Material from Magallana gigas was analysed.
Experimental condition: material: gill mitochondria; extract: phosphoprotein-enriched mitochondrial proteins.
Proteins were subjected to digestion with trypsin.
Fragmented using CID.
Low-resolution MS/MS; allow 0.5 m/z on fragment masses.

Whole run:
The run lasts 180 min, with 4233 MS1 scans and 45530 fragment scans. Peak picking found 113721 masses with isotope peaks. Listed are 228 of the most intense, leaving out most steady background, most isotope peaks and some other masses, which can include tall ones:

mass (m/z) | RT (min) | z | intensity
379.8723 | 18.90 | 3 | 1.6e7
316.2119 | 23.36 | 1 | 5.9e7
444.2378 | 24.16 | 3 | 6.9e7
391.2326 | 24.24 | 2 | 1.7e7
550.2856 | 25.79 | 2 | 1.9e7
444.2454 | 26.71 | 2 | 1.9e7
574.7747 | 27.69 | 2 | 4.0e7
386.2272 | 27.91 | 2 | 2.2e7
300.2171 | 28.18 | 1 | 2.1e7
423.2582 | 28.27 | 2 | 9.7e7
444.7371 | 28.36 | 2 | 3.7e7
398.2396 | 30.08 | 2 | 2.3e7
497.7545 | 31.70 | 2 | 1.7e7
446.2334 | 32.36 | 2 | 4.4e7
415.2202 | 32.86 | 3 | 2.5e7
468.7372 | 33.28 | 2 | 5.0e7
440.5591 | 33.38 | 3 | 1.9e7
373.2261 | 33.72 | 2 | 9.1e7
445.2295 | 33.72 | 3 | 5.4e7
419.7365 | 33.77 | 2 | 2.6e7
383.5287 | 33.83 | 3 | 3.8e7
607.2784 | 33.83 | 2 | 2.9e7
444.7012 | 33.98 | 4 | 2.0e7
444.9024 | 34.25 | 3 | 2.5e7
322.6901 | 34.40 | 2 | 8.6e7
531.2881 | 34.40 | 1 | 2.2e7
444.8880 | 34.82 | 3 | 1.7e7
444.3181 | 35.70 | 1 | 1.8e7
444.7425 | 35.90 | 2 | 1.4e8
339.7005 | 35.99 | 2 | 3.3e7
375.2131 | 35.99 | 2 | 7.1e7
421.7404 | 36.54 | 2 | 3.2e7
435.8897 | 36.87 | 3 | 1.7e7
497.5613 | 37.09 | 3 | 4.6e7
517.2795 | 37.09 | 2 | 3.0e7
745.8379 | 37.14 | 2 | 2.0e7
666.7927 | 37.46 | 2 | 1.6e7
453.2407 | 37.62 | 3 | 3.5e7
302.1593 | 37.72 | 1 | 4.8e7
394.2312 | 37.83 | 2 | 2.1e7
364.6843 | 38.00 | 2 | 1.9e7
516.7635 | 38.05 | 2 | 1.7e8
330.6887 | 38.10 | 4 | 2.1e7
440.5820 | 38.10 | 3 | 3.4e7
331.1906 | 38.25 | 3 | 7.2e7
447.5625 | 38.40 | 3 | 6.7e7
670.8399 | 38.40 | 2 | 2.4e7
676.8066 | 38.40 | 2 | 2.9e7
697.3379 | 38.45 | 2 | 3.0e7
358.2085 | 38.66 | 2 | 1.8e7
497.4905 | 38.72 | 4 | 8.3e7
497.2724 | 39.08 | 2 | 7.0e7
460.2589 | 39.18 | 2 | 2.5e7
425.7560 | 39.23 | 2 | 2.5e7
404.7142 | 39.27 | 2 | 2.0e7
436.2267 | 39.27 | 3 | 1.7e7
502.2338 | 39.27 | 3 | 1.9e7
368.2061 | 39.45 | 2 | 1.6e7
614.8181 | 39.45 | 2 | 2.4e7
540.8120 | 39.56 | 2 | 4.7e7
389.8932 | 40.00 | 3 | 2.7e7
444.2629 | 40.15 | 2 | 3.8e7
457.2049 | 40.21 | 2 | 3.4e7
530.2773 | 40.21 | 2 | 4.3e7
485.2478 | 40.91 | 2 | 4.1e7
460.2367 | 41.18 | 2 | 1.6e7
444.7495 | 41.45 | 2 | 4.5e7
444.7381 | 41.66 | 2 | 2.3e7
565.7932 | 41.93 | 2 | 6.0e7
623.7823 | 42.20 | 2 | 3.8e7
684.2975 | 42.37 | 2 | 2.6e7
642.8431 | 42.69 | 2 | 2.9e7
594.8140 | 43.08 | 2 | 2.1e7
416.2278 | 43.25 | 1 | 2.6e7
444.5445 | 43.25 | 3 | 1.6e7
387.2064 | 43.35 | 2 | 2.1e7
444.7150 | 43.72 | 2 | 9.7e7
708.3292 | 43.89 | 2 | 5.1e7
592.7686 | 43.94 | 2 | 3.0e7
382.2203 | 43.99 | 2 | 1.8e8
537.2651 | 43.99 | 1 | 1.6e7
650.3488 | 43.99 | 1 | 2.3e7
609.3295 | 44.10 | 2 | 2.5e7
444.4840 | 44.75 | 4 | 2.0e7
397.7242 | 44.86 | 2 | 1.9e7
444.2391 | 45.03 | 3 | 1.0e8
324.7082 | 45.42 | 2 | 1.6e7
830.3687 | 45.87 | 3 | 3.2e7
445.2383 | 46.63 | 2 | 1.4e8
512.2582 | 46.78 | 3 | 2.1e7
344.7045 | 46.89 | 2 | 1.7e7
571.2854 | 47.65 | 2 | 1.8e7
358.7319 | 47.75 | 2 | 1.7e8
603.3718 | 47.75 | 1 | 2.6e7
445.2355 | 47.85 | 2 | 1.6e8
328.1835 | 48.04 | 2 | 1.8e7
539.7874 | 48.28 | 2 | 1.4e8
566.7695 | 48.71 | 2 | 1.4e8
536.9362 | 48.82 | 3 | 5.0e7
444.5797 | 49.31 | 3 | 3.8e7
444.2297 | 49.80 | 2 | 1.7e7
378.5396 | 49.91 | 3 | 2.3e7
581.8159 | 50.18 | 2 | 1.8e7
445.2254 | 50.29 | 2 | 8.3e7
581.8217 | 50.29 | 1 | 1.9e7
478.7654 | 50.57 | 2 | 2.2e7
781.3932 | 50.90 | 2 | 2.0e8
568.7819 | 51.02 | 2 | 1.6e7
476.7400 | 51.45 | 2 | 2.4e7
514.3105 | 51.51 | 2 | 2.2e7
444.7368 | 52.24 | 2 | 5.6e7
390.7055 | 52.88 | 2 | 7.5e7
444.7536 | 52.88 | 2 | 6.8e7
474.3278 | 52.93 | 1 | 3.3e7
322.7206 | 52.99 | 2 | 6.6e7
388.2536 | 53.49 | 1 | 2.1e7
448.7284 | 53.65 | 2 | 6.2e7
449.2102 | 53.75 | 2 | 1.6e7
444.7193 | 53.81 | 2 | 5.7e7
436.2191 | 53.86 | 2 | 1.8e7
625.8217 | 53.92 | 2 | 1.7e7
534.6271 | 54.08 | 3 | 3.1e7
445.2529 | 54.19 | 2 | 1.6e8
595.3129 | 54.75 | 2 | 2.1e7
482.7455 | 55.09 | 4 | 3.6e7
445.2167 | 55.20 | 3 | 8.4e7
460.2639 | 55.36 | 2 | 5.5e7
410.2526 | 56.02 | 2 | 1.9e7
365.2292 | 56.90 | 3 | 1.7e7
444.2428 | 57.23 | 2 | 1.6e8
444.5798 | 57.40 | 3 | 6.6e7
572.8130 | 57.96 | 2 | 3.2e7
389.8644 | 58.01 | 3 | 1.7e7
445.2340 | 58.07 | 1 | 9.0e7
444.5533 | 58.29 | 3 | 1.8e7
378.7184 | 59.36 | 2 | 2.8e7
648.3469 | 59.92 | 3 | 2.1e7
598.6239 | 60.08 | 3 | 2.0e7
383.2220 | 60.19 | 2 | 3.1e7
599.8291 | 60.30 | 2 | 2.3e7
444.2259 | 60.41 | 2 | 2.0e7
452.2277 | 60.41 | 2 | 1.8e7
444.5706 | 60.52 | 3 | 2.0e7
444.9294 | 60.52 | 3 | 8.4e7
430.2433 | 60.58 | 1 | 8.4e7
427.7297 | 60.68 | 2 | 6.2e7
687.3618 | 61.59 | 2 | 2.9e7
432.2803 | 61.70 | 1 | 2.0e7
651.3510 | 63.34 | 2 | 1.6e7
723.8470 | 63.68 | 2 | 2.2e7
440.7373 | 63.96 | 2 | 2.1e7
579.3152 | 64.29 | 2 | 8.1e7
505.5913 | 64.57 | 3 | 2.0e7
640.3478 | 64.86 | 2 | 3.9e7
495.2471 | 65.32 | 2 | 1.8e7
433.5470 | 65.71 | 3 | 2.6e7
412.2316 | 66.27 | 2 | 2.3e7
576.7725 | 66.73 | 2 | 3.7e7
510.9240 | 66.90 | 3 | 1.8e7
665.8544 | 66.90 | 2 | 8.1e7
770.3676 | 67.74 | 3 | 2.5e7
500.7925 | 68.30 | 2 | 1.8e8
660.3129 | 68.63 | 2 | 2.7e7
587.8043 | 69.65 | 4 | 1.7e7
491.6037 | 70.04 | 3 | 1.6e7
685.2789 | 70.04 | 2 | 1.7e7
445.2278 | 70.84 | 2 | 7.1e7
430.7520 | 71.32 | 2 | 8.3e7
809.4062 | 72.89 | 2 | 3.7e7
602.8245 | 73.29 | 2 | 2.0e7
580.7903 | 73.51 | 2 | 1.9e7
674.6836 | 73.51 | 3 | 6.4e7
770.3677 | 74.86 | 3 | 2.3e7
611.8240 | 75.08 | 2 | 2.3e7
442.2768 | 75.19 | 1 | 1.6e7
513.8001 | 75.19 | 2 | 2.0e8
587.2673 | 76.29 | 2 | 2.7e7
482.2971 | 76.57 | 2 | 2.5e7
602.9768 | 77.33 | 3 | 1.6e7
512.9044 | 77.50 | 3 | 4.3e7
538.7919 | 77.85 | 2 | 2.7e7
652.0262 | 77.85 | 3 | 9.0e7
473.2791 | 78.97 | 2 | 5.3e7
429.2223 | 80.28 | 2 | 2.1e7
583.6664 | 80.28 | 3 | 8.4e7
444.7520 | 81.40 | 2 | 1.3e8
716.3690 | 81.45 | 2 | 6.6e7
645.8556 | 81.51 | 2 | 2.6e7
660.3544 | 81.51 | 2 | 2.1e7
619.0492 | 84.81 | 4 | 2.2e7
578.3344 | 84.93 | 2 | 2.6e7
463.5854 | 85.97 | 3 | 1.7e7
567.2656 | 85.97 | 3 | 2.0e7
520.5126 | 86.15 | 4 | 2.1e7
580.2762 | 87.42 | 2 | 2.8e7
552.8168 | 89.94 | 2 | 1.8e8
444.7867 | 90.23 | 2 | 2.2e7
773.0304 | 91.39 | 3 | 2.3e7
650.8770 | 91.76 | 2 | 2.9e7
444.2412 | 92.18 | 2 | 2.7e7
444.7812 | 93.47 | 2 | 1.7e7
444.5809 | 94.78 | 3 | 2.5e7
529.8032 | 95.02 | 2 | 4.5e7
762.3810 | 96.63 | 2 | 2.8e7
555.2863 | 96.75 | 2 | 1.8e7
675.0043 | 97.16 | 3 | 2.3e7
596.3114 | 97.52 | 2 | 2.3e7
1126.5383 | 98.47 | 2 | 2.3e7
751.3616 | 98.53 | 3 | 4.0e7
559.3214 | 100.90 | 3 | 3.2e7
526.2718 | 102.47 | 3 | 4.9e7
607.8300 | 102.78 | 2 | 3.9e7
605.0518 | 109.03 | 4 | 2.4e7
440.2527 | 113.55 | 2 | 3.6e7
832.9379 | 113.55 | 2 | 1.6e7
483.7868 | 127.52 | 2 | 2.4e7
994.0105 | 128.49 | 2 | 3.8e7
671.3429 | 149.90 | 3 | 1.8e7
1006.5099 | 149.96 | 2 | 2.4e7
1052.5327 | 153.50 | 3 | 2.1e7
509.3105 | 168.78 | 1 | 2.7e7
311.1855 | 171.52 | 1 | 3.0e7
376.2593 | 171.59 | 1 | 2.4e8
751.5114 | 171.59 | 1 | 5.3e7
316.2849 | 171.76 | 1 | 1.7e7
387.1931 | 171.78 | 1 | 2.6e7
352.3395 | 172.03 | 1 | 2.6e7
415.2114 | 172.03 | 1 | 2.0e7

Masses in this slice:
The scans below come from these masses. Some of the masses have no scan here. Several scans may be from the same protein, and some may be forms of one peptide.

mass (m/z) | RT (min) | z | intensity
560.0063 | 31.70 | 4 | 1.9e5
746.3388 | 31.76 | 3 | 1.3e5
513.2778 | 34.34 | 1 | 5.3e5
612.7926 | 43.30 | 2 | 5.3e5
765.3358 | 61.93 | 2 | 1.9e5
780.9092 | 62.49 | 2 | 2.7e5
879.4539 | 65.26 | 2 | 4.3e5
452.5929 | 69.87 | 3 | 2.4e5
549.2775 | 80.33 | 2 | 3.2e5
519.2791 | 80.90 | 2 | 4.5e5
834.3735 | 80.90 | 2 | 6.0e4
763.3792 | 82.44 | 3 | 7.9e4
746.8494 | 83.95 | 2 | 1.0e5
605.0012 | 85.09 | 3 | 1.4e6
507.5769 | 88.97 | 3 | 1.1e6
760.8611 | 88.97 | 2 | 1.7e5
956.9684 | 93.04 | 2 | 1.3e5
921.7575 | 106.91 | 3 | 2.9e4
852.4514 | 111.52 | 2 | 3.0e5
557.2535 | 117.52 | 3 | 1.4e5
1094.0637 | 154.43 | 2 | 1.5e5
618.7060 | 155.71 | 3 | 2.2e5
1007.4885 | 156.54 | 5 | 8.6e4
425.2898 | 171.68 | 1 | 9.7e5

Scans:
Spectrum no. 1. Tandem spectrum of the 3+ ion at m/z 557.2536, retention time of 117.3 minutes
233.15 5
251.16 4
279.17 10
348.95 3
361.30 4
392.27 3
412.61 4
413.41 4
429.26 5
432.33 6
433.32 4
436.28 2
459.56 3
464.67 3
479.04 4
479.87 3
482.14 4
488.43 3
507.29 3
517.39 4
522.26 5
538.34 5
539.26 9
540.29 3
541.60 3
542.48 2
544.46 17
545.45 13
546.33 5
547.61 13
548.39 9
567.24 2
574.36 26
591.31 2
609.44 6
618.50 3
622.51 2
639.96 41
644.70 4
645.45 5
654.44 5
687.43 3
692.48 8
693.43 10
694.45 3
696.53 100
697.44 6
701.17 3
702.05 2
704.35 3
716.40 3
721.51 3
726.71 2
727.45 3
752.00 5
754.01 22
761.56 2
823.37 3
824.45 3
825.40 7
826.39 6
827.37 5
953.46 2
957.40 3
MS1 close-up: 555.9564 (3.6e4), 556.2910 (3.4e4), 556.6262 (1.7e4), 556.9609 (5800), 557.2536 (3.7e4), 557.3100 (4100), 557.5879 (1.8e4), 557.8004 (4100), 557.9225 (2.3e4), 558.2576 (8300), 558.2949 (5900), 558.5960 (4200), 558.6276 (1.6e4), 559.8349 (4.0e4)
Rank 1: YDLMNDAMSFGIHR (near certain, 99%)
Source protein: 2-methoxy-6-polyprenyl-1,4-benzoquinol methylase, mitochondrial (A0A8W8KA60, Magallana gigas)
Matched peaks:
y12++: 696.53
y11++: 639.96
y10++: 574.36
y13++: 754.01
b2: 279.17
y4: 482.14
y9++: 517.39
a2: 251.16
b3: 392.27
b7: 823.37
y6: 716.40

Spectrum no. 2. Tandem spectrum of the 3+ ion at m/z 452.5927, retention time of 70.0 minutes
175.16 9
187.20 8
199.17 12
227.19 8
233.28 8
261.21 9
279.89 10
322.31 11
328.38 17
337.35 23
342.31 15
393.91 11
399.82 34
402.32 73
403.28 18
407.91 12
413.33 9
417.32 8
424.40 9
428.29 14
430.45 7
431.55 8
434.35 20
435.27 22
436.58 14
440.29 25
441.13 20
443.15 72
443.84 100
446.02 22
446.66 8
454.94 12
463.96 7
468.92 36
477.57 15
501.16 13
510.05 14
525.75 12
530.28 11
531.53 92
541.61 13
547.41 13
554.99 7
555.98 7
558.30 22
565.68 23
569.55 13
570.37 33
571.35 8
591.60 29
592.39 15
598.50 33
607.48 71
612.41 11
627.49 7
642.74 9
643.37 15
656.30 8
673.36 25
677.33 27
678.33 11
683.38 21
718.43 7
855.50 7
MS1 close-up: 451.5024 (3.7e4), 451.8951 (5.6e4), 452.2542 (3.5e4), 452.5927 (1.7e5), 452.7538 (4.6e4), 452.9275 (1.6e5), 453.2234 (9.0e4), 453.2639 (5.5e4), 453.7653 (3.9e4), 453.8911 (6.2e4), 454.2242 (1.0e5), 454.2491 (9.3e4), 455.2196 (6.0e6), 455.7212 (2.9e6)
Rank 1: AADKLAIDGVNIR (near certain, 99%)
Source protein: transketolase (CGI_10028694, K1RBC9, Magallana gigas)
Matched peaks:
y3: 402.32
y11++: 607.48
b10-H2O++: 468.92
b8++: 399.82
b6: 570.37
y11-H2O++: 598.50
b12++: 591.60
y6: 673.36
y6++: 337.35
y5: 558.30
b7: 683.38
y3 M+1: 403.28
b7++: 342.31
b9++: 428.29
b11-H2O++: 525.75
y7++: 393.91
y5++: 279.89
y1: 175.16
b6 M+1: 571.35
p-H2O+++: 446.66
y6-NH3: 656.30
b9: 855.50

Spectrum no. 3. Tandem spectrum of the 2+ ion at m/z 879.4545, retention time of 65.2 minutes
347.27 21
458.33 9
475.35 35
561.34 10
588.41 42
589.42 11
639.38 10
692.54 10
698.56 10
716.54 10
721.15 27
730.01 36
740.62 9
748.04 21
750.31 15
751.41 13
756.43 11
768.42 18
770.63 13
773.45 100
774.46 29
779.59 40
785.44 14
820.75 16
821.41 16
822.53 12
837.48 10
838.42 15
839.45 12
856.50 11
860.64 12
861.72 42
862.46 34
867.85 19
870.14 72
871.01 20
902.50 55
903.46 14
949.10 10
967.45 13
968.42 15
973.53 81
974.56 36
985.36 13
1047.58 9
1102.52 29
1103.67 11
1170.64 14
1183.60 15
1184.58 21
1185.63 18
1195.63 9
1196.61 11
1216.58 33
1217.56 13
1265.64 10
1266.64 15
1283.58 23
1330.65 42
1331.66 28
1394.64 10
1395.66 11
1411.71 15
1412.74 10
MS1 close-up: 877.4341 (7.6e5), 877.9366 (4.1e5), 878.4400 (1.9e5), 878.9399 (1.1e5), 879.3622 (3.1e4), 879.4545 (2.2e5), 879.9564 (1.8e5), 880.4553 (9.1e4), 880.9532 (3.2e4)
Rank 1: LSVQNNEAEGQIQSLK (near certain, 99%)
Source protein: General vesicular transport factor p115 (A0A8W8IZE3, Magallana gigas)
Matched peaks:
y7: 773.45
y9: 973.53
p-H2O++: 870.14
y8: 902.50
y5: 588.41
y12: 1330.65
y14++: 779.59
y9 M+1: 974.56
y13++: 730.01
y4: 475.35
y11: 1216.58
y10: 1102.52
y7 M+1: 774.46
y12 M+1: 1331.66
b12: 1283.58
y3: 347.27
b7-NH3: 768.42
b8-H2O: 838.42
b13: 1411.71
b12-NH3: 1266.64
b9-NH3: 968.42
y8 M+1: 903.46
b7: 785.44
b11: 1170.64
b9-H2O: 967.45
y11 M+1: 1217.56
b9: 985.36
y7-NH3: 756.43
y10 M+1: 1103.67
b8: 856.50
y5 M+1: 589.42
y6: 716.54
b13 M+1: 1412.74
b12-H2O: 1265.64
b13-NH3: 1394.64
b6-NH3: 639.38

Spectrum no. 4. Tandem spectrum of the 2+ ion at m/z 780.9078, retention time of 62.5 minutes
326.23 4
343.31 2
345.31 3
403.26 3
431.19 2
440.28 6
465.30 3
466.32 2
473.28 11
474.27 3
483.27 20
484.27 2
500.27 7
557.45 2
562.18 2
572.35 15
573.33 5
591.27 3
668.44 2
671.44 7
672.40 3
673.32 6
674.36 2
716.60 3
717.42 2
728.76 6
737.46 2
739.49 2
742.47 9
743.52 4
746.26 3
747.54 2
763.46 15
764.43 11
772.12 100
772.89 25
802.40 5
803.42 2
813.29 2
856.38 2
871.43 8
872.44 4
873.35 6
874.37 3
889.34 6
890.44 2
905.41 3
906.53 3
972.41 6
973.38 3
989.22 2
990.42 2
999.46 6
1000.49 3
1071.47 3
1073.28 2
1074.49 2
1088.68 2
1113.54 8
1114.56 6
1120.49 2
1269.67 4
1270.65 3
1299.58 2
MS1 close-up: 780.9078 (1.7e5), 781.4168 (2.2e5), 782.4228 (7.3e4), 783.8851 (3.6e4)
Rank 1: QYGVNQEAVVQVAR (near certain, 99%)
Source protein: Malonyl-CoA decarboxylase, mitochondrial (A0A8W8J6I6, Magallana gigas)
Matched peaks:
p-H2O++: 772.12
y5: 572.35
y4: 473.28
y7: 742.47
y8: 871.43
y10: 1113.54
y9++: 500.27
y6: 671.44
y10 M+1: 1114.56
b6-NH3: 673.32
b9-NH3: 972.41
y9: 999.46
b8-NH3: 873.35
b7-NH3: 802.40
y5 M+1: 573.33
y12: 1269.67
y7 M+1: 743.52
y9 M+1: 1000.49
b10-NH3: 1071.47
b9-NH3 M+1: 973.38
y4 M+1: 474.27
y12 M+1: 1270.65
b8-NH3 M+1: 874.37
y3: 345.31
b7-NH3 M+1: 803.42
b6-NH3 M+1: 674.36
b4-NH3: 431.19
b8: 890.44

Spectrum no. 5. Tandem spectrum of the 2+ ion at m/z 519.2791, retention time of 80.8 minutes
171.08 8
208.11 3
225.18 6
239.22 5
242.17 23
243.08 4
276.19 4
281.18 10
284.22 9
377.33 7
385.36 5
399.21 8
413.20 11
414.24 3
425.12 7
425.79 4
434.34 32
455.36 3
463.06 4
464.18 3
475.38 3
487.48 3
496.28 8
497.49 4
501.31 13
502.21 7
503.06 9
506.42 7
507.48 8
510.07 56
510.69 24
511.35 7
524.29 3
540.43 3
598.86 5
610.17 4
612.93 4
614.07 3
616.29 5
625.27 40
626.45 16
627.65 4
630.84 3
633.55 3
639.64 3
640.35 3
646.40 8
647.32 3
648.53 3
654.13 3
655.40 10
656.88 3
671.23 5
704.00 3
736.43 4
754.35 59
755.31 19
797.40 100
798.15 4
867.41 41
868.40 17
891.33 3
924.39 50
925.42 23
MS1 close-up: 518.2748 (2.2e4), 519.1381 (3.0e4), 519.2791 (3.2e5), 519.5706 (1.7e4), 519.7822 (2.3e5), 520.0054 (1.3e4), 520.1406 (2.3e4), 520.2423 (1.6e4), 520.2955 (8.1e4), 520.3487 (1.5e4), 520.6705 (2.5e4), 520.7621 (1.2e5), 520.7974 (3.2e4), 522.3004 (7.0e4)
Rank 1: IGLETFTEK (near certain, 99%)
Source protein: General vesicular transport factor p115 (A0A8W8IZE3, Magallana gigas)
Matched peaks:
y6: 754.35
p-H2O++: 510.07
y8: 924.39
y7: 867.41
y5: 625.27
y7++: 434.34
y8 M+1: 925.42
y6 M+1: 755.31
y7 M+1: 868.40
y5 M+1: 626.45
b4: 413.20
b3: 284.22
b5-H2O: 496.28
b2: 171.08
y2: 276.19
b8: 891.33
y4: 524.29
b4 M+1: 414.24

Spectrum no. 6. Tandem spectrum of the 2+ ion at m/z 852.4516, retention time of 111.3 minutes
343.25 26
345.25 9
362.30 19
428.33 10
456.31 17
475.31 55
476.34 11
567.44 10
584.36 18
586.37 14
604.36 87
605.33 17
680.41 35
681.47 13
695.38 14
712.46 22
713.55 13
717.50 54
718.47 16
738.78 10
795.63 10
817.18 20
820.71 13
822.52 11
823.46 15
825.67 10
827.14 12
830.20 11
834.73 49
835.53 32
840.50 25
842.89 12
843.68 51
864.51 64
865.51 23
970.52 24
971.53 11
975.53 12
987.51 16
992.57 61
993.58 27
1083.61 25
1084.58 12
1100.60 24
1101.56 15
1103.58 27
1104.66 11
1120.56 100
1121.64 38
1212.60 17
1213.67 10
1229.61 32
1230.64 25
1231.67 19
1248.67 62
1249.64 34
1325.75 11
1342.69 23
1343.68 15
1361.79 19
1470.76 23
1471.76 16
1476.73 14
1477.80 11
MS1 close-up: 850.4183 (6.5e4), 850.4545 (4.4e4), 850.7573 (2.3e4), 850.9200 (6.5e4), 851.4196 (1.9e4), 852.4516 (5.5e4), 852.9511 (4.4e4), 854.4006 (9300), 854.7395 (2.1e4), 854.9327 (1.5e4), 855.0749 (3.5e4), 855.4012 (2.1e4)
Rank 1: LNDLQQQFLELQSK (near certain, 99%)
Source protein: General vesicular transport factor p115 (A0A8W8IZE3, Magallana gigas)
Matched peaks:
y9: 1120.56
y5: 604.36
y7: 864.51
y10: 1248.67
y8: 992.57
y4: 475.31
y6: 717.50
p-H2O++: 843.68
y9 M+1: 1121.64
y10 M+1: 1249.64
b10: 1229.61
y8 M+1: 993.58
y9-NH3: 1103.58
b3: 343.25
b9-NH3: 1083.61
b7: 840.50
b8-NH3: 970.52
b9: 1100.60
b12: 1470.76
b11: 1342.69
y7 M+1: 865.51
b6: 712.46
y3: 362.30
y11: 1361.79
b5: 584.36
b10-NH3: 1212.60
y5 M+1: 605.33
b4: 456.31
b8: 987.51
b12 M+1: 1471.76
y6 M+1: 718.47
b9 M+1: 1101.56
b11 M+1: 1343.68
b7-NH3: 823.46
b6-NH3: 695.38
y5-H2O: 586.37
y12: 1476.73
b6 M+1: 713.55
y8-NH3: 975.53
b9-NH3 M+1: 1084.58
b8-NH3 M+1: 971.53
y9-NH3 M+1: 1104.66
y4 M+1: 476.34
b7-H2O: 822.52
b11-NH3: 1325.75
y12 M+1: 1477.80
a4: 428.33
b10-NH3 M+1: 1213.67

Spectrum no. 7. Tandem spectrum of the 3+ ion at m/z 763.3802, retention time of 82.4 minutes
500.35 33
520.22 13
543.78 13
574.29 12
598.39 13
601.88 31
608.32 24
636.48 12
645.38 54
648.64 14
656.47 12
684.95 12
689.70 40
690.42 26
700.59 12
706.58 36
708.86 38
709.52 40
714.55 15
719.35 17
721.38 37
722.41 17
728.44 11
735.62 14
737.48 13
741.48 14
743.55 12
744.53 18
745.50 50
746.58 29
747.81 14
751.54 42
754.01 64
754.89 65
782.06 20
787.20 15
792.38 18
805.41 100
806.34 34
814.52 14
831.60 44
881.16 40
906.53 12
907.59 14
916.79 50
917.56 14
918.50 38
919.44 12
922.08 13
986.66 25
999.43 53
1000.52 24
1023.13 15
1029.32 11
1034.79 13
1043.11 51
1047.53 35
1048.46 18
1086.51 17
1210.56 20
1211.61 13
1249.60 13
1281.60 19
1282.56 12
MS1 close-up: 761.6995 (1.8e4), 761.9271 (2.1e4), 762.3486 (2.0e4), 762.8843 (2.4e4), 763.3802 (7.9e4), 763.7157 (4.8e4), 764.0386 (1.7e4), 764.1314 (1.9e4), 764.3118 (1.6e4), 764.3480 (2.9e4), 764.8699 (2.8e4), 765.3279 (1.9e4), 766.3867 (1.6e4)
Rank 1: TSRPNC(cam)PILYSPDDNLQIGK (very likely, 85%)
Source protein: transketolase (CGI_10028694, K1RBC9, Magallana gigas)
Matched peaks:
b11++: 645.38
y9: 999.43
b18++: 1043.11
b13++: 751.54
y9++: 500.35
b10++: 601.88
b17++: 986.66
y9 M+1: 1000.52
y10: 1086.51
y14++ or y7: 787.20
b9++: 520.22
y10++: 543.78
y11: 1249.60
b11-H2O++: 636.48
b12-H2O++: 684.95

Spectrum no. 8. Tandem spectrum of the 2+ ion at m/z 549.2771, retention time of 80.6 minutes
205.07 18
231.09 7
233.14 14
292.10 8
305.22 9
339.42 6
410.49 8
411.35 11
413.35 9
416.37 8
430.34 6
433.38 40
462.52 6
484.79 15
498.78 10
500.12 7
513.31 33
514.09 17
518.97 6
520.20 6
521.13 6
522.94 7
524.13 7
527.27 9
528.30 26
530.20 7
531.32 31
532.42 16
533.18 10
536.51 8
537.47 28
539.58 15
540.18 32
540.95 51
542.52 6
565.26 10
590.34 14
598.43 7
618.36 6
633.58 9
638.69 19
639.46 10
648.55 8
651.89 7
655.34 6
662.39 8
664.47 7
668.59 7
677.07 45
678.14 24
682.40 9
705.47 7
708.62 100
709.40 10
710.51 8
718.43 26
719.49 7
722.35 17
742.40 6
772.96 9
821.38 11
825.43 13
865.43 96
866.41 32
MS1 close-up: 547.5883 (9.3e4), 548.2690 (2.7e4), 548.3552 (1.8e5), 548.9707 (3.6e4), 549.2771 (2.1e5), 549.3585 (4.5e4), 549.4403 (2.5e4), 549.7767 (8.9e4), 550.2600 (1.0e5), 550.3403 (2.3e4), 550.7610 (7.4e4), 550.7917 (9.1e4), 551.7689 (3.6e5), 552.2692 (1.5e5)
Rank 1: TMFQC(cam)GLLK (near certain, 98%)
Source protein: General vesicular transport factor p115 (A0A8W8IZE3, Magallana gigas)
Matched peaks:
y7: 865.43
y7++: 433.38
y7 M+1: 866.41
p-H2O++: 540.18
y6: 718.43
a2: 205.07
b2: 233.14
y5: 590.34
b7-NH3: 821.38
y8++: 498.78
y4-NH3: 413.35
y6 M+1: 719.49
y4: 430.34

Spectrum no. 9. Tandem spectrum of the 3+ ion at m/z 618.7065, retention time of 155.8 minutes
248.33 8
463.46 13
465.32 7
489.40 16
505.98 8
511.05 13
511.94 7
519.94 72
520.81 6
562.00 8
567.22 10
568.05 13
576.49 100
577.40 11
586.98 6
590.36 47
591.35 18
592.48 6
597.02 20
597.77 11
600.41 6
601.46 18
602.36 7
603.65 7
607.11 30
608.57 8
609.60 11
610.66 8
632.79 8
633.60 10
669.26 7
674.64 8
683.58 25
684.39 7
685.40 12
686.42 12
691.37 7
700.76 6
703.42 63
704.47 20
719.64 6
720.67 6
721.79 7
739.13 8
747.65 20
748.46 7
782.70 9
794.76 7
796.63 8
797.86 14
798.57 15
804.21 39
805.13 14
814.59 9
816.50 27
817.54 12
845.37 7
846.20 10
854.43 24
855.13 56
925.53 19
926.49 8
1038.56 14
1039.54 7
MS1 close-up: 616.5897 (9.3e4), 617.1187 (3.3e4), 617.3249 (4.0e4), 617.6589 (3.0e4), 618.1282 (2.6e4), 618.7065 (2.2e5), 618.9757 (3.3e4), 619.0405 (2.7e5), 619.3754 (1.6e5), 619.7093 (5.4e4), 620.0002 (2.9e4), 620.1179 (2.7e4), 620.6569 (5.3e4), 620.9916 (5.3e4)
Rank 1: EIIRNDALLLLTQLTK (near certain, 99%)
Source protein: General vesicular transport factor p115 (A0A8W8IZE3, Magallana gigas)
Matched peaks:
b10++: 576.49
b9++: 519.94
y6: 703.42
y5: 590.36
b14++: 804.21
y7: 816.50
b12++: 683.58
b13++: 747.65
y6 M+1: 704.47
b8: 925.53
y5 M+1: 591.35
y4: 489.40
b9: 1038.56
b8++: 463.46
y6-H2O: 685.40
y7 M+1: 817.54
b11++: 632.79
b8 M+1: 926.49
y8++: 465.32
b9 M+1: 1039.54

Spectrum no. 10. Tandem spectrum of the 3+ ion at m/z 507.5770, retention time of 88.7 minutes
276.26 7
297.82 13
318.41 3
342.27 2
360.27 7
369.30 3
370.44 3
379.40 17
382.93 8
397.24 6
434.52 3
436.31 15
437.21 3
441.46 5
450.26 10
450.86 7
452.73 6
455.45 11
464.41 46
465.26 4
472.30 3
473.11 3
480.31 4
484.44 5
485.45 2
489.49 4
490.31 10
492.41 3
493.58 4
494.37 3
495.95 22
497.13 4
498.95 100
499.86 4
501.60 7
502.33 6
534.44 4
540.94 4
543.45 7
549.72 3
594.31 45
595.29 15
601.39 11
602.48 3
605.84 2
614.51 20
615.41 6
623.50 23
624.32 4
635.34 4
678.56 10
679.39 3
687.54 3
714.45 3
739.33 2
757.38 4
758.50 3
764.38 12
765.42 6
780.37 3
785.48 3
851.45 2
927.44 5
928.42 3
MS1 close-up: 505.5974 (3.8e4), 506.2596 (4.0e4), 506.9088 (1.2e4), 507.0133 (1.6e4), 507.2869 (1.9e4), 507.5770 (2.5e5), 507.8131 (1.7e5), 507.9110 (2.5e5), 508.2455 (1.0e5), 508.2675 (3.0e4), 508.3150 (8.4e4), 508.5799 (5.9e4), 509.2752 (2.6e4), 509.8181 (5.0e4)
Rank 1: FKFPDEYSANRF (near certain, 99%)
Source protein: Signal peptidase complex subunit 3 (CGI_10015014, K1P9Q2, Magallana gigas)
Matched peaks:
b8-H2O++: 498.95
b7++: 464.41
y5: 594.31
y10++: 623.50
y10-H2O++: 614.51
y6++: 379.40
y3: 436.31
y5 M+1: 595.29
y5++: 297.82
b6: 764.38
b7-H2O++: 455.45
b11++ or y11-H2O++: 678.56
y4-NH3: 490.31
b6++: 382.93
b2: 276.26
b6 M+1: 765.42
b7: 927.44
y6: 757.38
b5: 635.34
y3 M+1: 437.21
b7 M+1: 928.42
y11++: 687.54
y6 M+1: 758.50

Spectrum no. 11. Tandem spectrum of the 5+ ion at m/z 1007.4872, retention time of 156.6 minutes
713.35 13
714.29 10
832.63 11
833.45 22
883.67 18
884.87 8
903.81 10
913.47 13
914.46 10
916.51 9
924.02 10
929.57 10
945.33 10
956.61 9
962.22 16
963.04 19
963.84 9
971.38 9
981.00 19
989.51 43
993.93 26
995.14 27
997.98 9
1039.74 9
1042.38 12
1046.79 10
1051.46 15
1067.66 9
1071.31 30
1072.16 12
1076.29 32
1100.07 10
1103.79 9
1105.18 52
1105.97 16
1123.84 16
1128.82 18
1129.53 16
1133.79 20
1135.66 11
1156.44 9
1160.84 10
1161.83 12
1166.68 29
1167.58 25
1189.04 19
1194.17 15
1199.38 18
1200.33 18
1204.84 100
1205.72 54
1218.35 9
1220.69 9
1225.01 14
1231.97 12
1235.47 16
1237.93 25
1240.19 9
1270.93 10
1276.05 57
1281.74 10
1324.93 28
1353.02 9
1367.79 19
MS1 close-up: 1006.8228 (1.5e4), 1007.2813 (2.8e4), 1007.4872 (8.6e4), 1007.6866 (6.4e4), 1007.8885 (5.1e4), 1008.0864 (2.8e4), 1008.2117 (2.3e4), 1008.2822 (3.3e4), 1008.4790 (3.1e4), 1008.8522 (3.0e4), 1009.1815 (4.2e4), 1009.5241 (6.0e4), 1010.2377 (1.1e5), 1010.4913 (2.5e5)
Rank 1: no confident match

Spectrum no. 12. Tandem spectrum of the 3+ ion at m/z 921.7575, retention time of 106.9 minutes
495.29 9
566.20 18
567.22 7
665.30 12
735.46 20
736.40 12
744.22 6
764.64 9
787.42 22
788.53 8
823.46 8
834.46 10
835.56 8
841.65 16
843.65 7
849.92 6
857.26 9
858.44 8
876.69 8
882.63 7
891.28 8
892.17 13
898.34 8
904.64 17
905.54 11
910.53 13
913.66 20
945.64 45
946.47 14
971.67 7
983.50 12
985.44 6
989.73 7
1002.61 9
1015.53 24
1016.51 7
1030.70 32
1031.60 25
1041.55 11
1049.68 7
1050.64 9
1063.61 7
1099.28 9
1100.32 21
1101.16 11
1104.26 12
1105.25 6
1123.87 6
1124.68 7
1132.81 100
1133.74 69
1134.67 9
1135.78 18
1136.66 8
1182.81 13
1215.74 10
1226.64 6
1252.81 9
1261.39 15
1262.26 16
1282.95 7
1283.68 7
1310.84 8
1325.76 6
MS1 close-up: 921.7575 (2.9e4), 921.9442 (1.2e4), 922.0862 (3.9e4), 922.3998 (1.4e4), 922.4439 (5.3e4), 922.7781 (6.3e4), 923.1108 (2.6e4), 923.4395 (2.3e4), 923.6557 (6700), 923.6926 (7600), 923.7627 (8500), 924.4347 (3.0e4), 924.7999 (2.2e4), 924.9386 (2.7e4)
Rank 1: IITVEDHYPEGGLGEAVC(cam)SAVAC(cam)C(cam)R (very likely, 90%)
Source protein: transketolase (CGI_10028694, K1RBC9, Magallana gigas)
Matched peaks:
y4: 566.20
b16++: 841.65
y8: 983.50
y5: 665.30
y3: 495.29
b17++: 891.28
y7: 823.46
y4 M+1: 567.22
y24++: 1325.76
a11: 1226.64

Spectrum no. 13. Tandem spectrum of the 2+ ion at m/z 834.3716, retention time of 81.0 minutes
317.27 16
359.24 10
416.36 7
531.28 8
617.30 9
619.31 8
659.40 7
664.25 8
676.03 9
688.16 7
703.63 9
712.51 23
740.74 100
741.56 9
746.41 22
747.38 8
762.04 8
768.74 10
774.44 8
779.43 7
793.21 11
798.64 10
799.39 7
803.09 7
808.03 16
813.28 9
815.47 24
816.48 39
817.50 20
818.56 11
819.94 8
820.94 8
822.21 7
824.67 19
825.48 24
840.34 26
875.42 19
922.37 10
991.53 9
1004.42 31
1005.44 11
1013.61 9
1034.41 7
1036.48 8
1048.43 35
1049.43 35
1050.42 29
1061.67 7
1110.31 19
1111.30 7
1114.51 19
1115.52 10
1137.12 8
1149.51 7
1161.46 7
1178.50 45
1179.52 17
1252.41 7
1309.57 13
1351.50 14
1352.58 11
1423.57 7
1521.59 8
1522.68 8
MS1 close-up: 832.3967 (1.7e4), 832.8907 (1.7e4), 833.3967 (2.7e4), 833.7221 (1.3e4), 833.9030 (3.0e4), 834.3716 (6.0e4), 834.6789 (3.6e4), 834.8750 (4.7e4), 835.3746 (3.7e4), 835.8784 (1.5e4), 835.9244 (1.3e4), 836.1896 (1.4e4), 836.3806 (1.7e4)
Rank 1: MLNMC(pam)EESQDVGIK (very likely, 90%)
Source protein: Synaptosomal-associated protein (A0A8W8HQ77, Magallana gigas)
Matched peaks:
y10: 1178.50
y9: 1004.42
p-H2O++: 825.48
y12++: 712.51
y7: 746.41
y8: 875.42
y10 M+1: 1179.52
y3: 317.27
b11: 1351.50
y11: 1309.57
b6: 793.21
b11 M+1: 1352.58
y9 M+1: 1005.44
y13++: 768.74
b3: 359.24
b7: 922.37
b5: 664.25
y7 M+1: 747.38
b13 M+1: 1522.68
b13: 1521.59
y5: 531.28
y10-NH3: 1161.46
y4: 416.36
b10: 1252.41
y12: 1423.57
y6: 659.40

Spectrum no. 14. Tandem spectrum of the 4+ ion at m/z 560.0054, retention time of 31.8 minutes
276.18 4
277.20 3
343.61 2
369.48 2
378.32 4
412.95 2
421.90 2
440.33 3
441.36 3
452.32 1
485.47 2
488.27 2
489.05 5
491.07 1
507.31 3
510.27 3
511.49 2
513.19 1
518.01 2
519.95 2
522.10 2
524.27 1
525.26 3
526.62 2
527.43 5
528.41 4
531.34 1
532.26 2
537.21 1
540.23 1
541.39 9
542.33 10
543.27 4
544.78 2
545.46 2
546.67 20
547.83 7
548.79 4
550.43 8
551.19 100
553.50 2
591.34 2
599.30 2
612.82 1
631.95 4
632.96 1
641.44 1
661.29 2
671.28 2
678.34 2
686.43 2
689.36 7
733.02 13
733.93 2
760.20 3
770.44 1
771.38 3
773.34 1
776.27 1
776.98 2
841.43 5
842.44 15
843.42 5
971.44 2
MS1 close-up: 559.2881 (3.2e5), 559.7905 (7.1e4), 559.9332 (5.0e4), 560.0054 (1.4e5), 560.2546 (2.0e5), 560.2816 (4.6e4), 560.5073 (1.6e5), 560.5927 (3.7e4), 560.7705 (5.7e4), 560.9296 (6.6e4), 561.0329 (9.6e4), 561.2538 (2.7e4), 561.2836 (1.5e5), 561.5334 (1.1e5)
Rank 1: RPETDSSSDGDVEEKEELSK (very likely, 90%)
Source protein: Malonyl-CoA decarboxylase, mitochondrial (A0A8W8J6I6, Magallana gigas)
Matched peaks:
b8-H2O: 842.44
y13++: 733.02
y15-NH3+++ or y15-H2O+++: 541.39
y12++: 689.36
y11++: 631.95
b5: 599.30

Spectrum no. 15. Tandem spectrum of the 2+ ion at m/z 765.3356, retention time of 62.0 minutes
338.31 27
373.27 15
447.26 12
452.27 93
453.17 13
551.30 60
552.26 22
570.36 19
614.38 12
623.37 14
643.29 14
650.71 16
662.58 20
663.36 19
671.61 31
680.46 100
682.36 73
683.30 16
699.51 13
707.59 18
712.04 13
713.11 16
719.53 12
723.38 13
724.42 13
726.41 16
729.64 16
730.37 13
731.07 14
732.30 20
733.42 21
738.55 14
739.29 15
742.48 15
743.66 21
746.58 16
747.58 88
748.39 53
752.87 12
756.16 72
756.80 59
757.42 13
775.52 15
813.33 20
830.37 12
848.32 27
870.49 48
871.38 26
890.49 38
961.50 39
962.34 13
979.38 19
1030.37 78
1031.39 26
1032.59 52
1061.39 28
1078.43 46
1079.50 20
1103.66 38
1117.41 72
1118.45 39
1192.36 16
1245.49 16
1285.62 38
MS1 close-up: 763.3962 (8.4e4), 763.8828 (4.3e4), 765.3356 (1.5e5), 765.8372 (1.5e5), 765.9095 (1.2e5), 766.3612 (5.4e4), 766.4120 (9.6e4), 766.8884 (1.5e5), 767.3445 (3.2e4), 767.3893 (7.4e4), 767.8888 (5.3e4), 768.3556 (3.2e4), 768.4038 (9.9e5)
Rank 1: GINQSC(cam)GMMVNYR (near certain, 99%)
Source protein: Malonyl-CoA decarboxylase, mitochondrial (A0A8W8J6I6, Magallana gigas)
Matched peaks:
y11++: 680.46
y3: 452.27
y8: 1030.37
y5: 682.36
p-H2O++: 756.16
y9: 1117.41
y4: 551.30
y7: 870.49
b10: 1078.43
y9 M+1: 1118.45
b10-NH3: 1061.39
b8: 848.32
y2: 338.31
y7 M+1: 871.38
y8 M+1: 1031.39
y4 M+1: 552.26
b10 M+1: 1079.50
y6: 813.33
b9: 979.38
y10: 1245.49
y5 M+1: 683.30
b11: 1192.36
y10++: 623.37
b6-NH3: 643.29
y3 M+1: 453.17
b8-H2O: 830.37

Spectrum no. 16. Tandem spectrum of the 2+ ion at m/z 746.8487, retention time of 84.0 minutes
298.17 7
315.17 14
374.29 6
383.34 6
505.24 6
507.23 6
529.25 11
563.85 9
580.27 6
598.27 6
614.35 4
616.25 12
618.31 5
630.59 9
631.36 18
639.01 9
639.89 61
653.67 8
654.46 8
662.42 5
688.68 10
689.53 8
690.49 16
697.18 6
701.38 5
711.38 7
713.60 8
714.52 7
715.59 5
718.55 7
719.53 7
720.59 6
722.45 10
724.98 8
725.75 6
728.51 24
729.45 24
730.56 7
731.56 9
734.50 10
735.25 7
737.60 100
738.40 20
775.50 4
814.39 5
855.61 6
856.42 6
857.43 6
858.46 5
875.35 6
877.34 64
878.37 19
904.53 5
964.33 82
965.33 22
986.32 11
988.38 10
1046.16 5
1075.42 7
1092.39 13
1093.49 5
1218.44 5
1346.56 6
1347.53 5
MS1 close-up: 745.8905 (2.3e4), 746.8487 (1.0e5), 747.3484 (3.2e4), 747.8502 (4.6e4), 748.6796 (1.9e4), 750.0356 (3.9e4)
Rank 1: ITWQSPC(cam)DMVQK (near certain, 99%)
Source protein: Malonyl-CoA decarboxylase, mitochondrial (A0A8W8J6I6, Magallana gigas)
Matched peaks:
p-H2O++: 737.60
y8: 964.33
y7: 877.34
y10++: 639.89
y8 M+1: 965.33
y7 M+1: 878.37
y11++: 690.49
y9: 1092.39
b5: 616.25
b4: 529.25
b8: 988.38
y9-NH3: 1075.42
b11: 1346.56
y4: 505.24
b5-H2O: 598.27
y3: 374.29
b11 M+1: 1347.53
b10: 1218.44
y9 M+1: 1093.49

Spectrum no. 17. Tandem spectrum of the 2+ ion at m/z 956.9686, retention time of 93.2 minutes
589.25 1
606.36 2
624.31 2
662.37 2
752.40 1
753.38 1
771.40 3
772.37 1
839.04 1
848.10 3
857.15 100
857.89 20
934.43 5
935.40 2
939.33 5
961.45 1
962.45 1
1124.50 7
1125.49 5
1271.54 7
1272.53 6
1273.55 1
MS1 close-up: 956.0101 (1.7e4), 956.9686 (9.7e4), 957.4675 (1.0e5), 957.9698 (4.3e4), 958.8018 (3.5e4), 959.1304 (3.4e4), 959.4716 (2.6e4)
Rank 1: SIPGSTVFYPSDAVSTER (very likely, 90%)
Source protein: transketolase (CGI_10028694, K1RBC9, Magallana gigas)
Matched peaks:
y16++: 857.15
y10: 1124.50
y11: 1271.54
y11 M+1: 1272.53
y10 M+1: 1125.49
b9-H2O: 934.43
b8-H2O: 771.40
y16-H2O++: 848.10
b7-H2O: 624.31
y6: 662.37
b9-H2O M+1: 935.40
b8-H2O M+1: 772.37

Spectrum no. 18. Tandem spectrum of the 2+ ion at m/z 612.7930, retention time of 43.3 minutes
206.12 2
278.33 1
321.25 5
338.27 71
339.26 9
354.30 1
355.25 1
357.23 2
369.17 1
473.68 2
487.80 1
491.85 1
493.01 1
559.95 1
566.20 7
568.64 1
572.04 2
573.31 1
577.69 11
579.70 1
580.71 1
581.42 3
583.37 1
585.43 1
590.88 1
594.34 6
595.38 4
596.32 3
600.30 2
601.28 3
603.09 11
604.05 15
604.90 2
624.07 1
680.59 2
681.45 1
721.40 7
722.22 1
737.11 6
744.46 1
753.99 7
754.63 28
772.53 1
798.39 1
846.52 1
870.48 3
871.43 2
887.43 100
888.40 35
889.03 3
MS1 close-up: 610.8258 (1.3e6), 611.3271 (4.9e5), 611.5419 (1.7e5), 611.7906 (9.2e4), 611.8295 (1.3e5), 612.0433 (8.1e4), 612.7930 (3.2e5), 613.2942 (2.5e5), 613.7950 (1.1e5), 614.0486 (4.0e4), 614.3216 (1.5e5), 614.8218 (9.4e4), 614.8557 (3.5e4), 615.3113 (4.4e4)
Rank 1: RGENAMLDYR (likely, 75%)
Source protein: Signal peptidase complex subunit 3 (CGI_10015014, K1P9Q2, Magallana gigas), if the peptide is right
Matched peaks:
b8: 887.43
y2: 338.27
b8 M+1: 888.40
b7-H2O: 754.63
p-H2O++: 604.05
y4: 566.20
b8-NH3: 870.48
b8-NH3 M+1: 871.43

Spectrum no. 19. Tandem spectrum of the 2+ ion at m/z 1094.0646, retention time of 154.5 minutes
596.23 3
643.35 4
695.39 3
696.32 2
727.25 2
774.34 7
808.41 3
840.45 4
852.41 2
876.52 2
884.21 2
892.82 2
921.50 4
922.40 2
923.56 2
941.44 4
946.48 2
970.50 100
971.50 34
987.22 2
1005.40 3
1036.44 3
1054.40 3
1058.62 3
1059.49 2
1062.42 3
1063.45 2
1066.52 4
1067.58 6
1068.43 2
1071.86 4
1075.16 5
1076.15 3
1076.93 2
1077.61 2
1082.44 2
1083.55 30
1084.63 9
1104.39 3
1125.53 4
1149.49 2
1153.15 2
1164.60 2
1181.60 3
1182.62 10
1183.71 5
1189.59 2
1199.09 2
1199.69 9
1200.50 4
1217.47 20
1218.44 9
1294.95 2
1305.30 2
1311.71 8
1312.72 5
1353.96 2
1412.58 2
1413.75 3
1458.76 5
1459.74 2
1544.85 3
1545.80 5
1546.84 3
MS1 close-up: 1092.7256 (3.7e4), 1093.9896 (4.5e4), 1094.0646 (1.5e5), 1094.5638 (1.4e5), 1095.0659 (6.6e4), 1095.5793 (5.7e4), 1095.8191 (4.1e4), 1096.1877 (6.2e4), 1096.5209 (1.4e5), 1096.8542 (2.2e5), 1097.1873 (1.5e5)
Rank 1: LYDSYSFEVIPVMGQVLAR (very likely, 90%)
Source protein: 2-methoxy-6-polyprenyl-1,4-benzoquinol methylase, mitochondrial (A0A8W8KA60, Magallana gigas)
Matched peaks:
y9: 970.50
y9 M+1: 971.50
y10: 1083.55
b10: 1217.47
y11: 1182.62
y10 M+1: 1084.63
b10 M+1: 1218.44
y12: 1311.71
y7: 774.34
y11 M+1: 1183.71
y13: 1458.76
y14: 1545.80
y12 M+1: 1312.72
y6: 643.35
y10-NH3: 1066.52
b12: 1413.75
b9: 1104.39
y14 M+1: 1546.84
b8: 1005.40
y13 M+1: 1459.74

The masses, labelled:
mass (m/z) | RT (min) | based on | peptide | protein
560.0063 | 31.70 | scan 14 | RPETDSSSDGDVEEKEELSK | Malonyl-CoA decarboxylase, mitochondrial (A0A8W8J6I6)
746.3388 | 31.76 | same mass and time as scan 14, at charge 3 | RPETDSSSDGDVEEKEELSK | Malonyl-CoA decarboxylase, mitochondrial (A0A8W8J6I6)
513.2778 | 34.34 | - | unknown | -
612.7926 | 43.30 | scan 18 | RGENAMLDYR (uncertain) | Signal peptidase complex subunit 3 (K1P9Q2), if the peptide is right
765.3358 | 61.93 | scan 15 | GINQSC(cam)GMMVNYR | Malonyl-CoA decarboxylase, mitochondrial (A0A8W8J6I6)
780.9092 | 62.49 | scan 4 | QYGVNQEAVVQVAR | Malonyl-CoA decarboxylase, mitochondrial (A0A8W8J6I6)
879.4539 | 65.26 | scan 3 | LSVQNNEAEGQIQSLK | General vesicular transport factor p115 (A0A8W8IZE3)
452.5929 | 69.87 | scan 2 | AADKLAIDGVNIR | transketolase (K1RBC9)
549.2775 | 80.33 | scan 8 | TMFQC(cam)GLLK | General vesicular transport factor p115 (A0A8W8IZE3)
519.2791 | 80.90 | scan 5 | IGLETFTEK | General vesicular transport factor p115 (A0A8W8IZE3)
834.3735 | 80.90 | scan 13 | MLNMC(pam)EESQDVGIK | Synaptosomal-associated protein (A0A8W8HQ77)
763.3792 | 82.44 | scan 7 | TSRPNC(cam)PILYSPDDNLQIGK | transketolase (K1RBC9)
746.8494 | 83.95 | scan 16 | ITWQSPC(cam)DMVQK | Malonyl-CoA decarboxylase, mitochondrial (A0A8W8J6I6)
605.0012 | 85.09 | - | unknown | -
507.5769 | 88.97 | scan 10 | FKFPDEYSANRF | Signal peptidase complex subunit 3 (K1P9Q2)
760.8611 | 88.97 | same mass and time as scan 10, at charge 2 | FKFPDEYSANRF | Signal peptidase complex subunit 3 (K1P9Q2)
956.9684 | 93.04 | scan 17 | SIPGSTVFYPSDAVSTER | transketolase (K1RBC9)
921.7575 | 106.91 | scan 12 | IITVEDHYPEGGLGEAVC(cam)SAVAC(cam)C(cam)R | transketolase (K1RBC9)
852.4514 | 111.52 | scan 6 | LNDLQQQFLELQSK | General vesicular transport factor p115 (A0A8W8IZE3)
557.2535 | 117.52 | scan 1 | YDLMNDAMSFGIHR | 2-methoxy-6-polyprenyl-1,4-benzoquinol methylase, mitochondrial (A0A8W8KA60)
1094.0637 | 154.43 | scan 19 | LYDSYSFEVIPVMGQVLAR | 2-methoxy-6-polyprenyl-1,4-benzoquinol methylase, mitochondrial (A0A8W8KA60)
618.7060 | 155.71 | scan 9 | EIIRNDALLLLTQLTK | General vesicular transport factor p115 (A0A8W8IZE3)
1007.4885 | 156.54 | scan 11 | unknown | -
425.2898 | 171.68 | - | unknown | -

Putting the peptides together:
- Scans 1 and 19: 2 peptides of 2-methoxy-6-polyprenyl-1,4-benzoquinol methylase, mitochondrial (A0A8W8KA60, Magallana gigas). These scans cover residues 72-85 and 261-279 of its 335 residues.
- Scans 2, 7, 12 and 17: 4 peptides of transketolase (CGI_10028694, K1RBC9, Magallana gigas). These scans cover residues 512-529, 545-564, 591-603 and 629-653 of its 695 residues.
- Scans 3, 5, 6, 8 and 9: 5 peptides of General vesicular transport factor p115 (A0A8W8IZE3, Magallana gigas). These scans cover residues 183-198, 313-321, 578-586, 671-684 and 811-826 of its 944 residues.
- Scans 4, 14, 15 and 16: 4 peptides of Malonyl-CoA decarboxylase, mitochondrial (A0A8W8J6I6, Magallana gigas). These scans cover residues 95-108, 201-212, 279-298 and 466-478 of its 513 residues.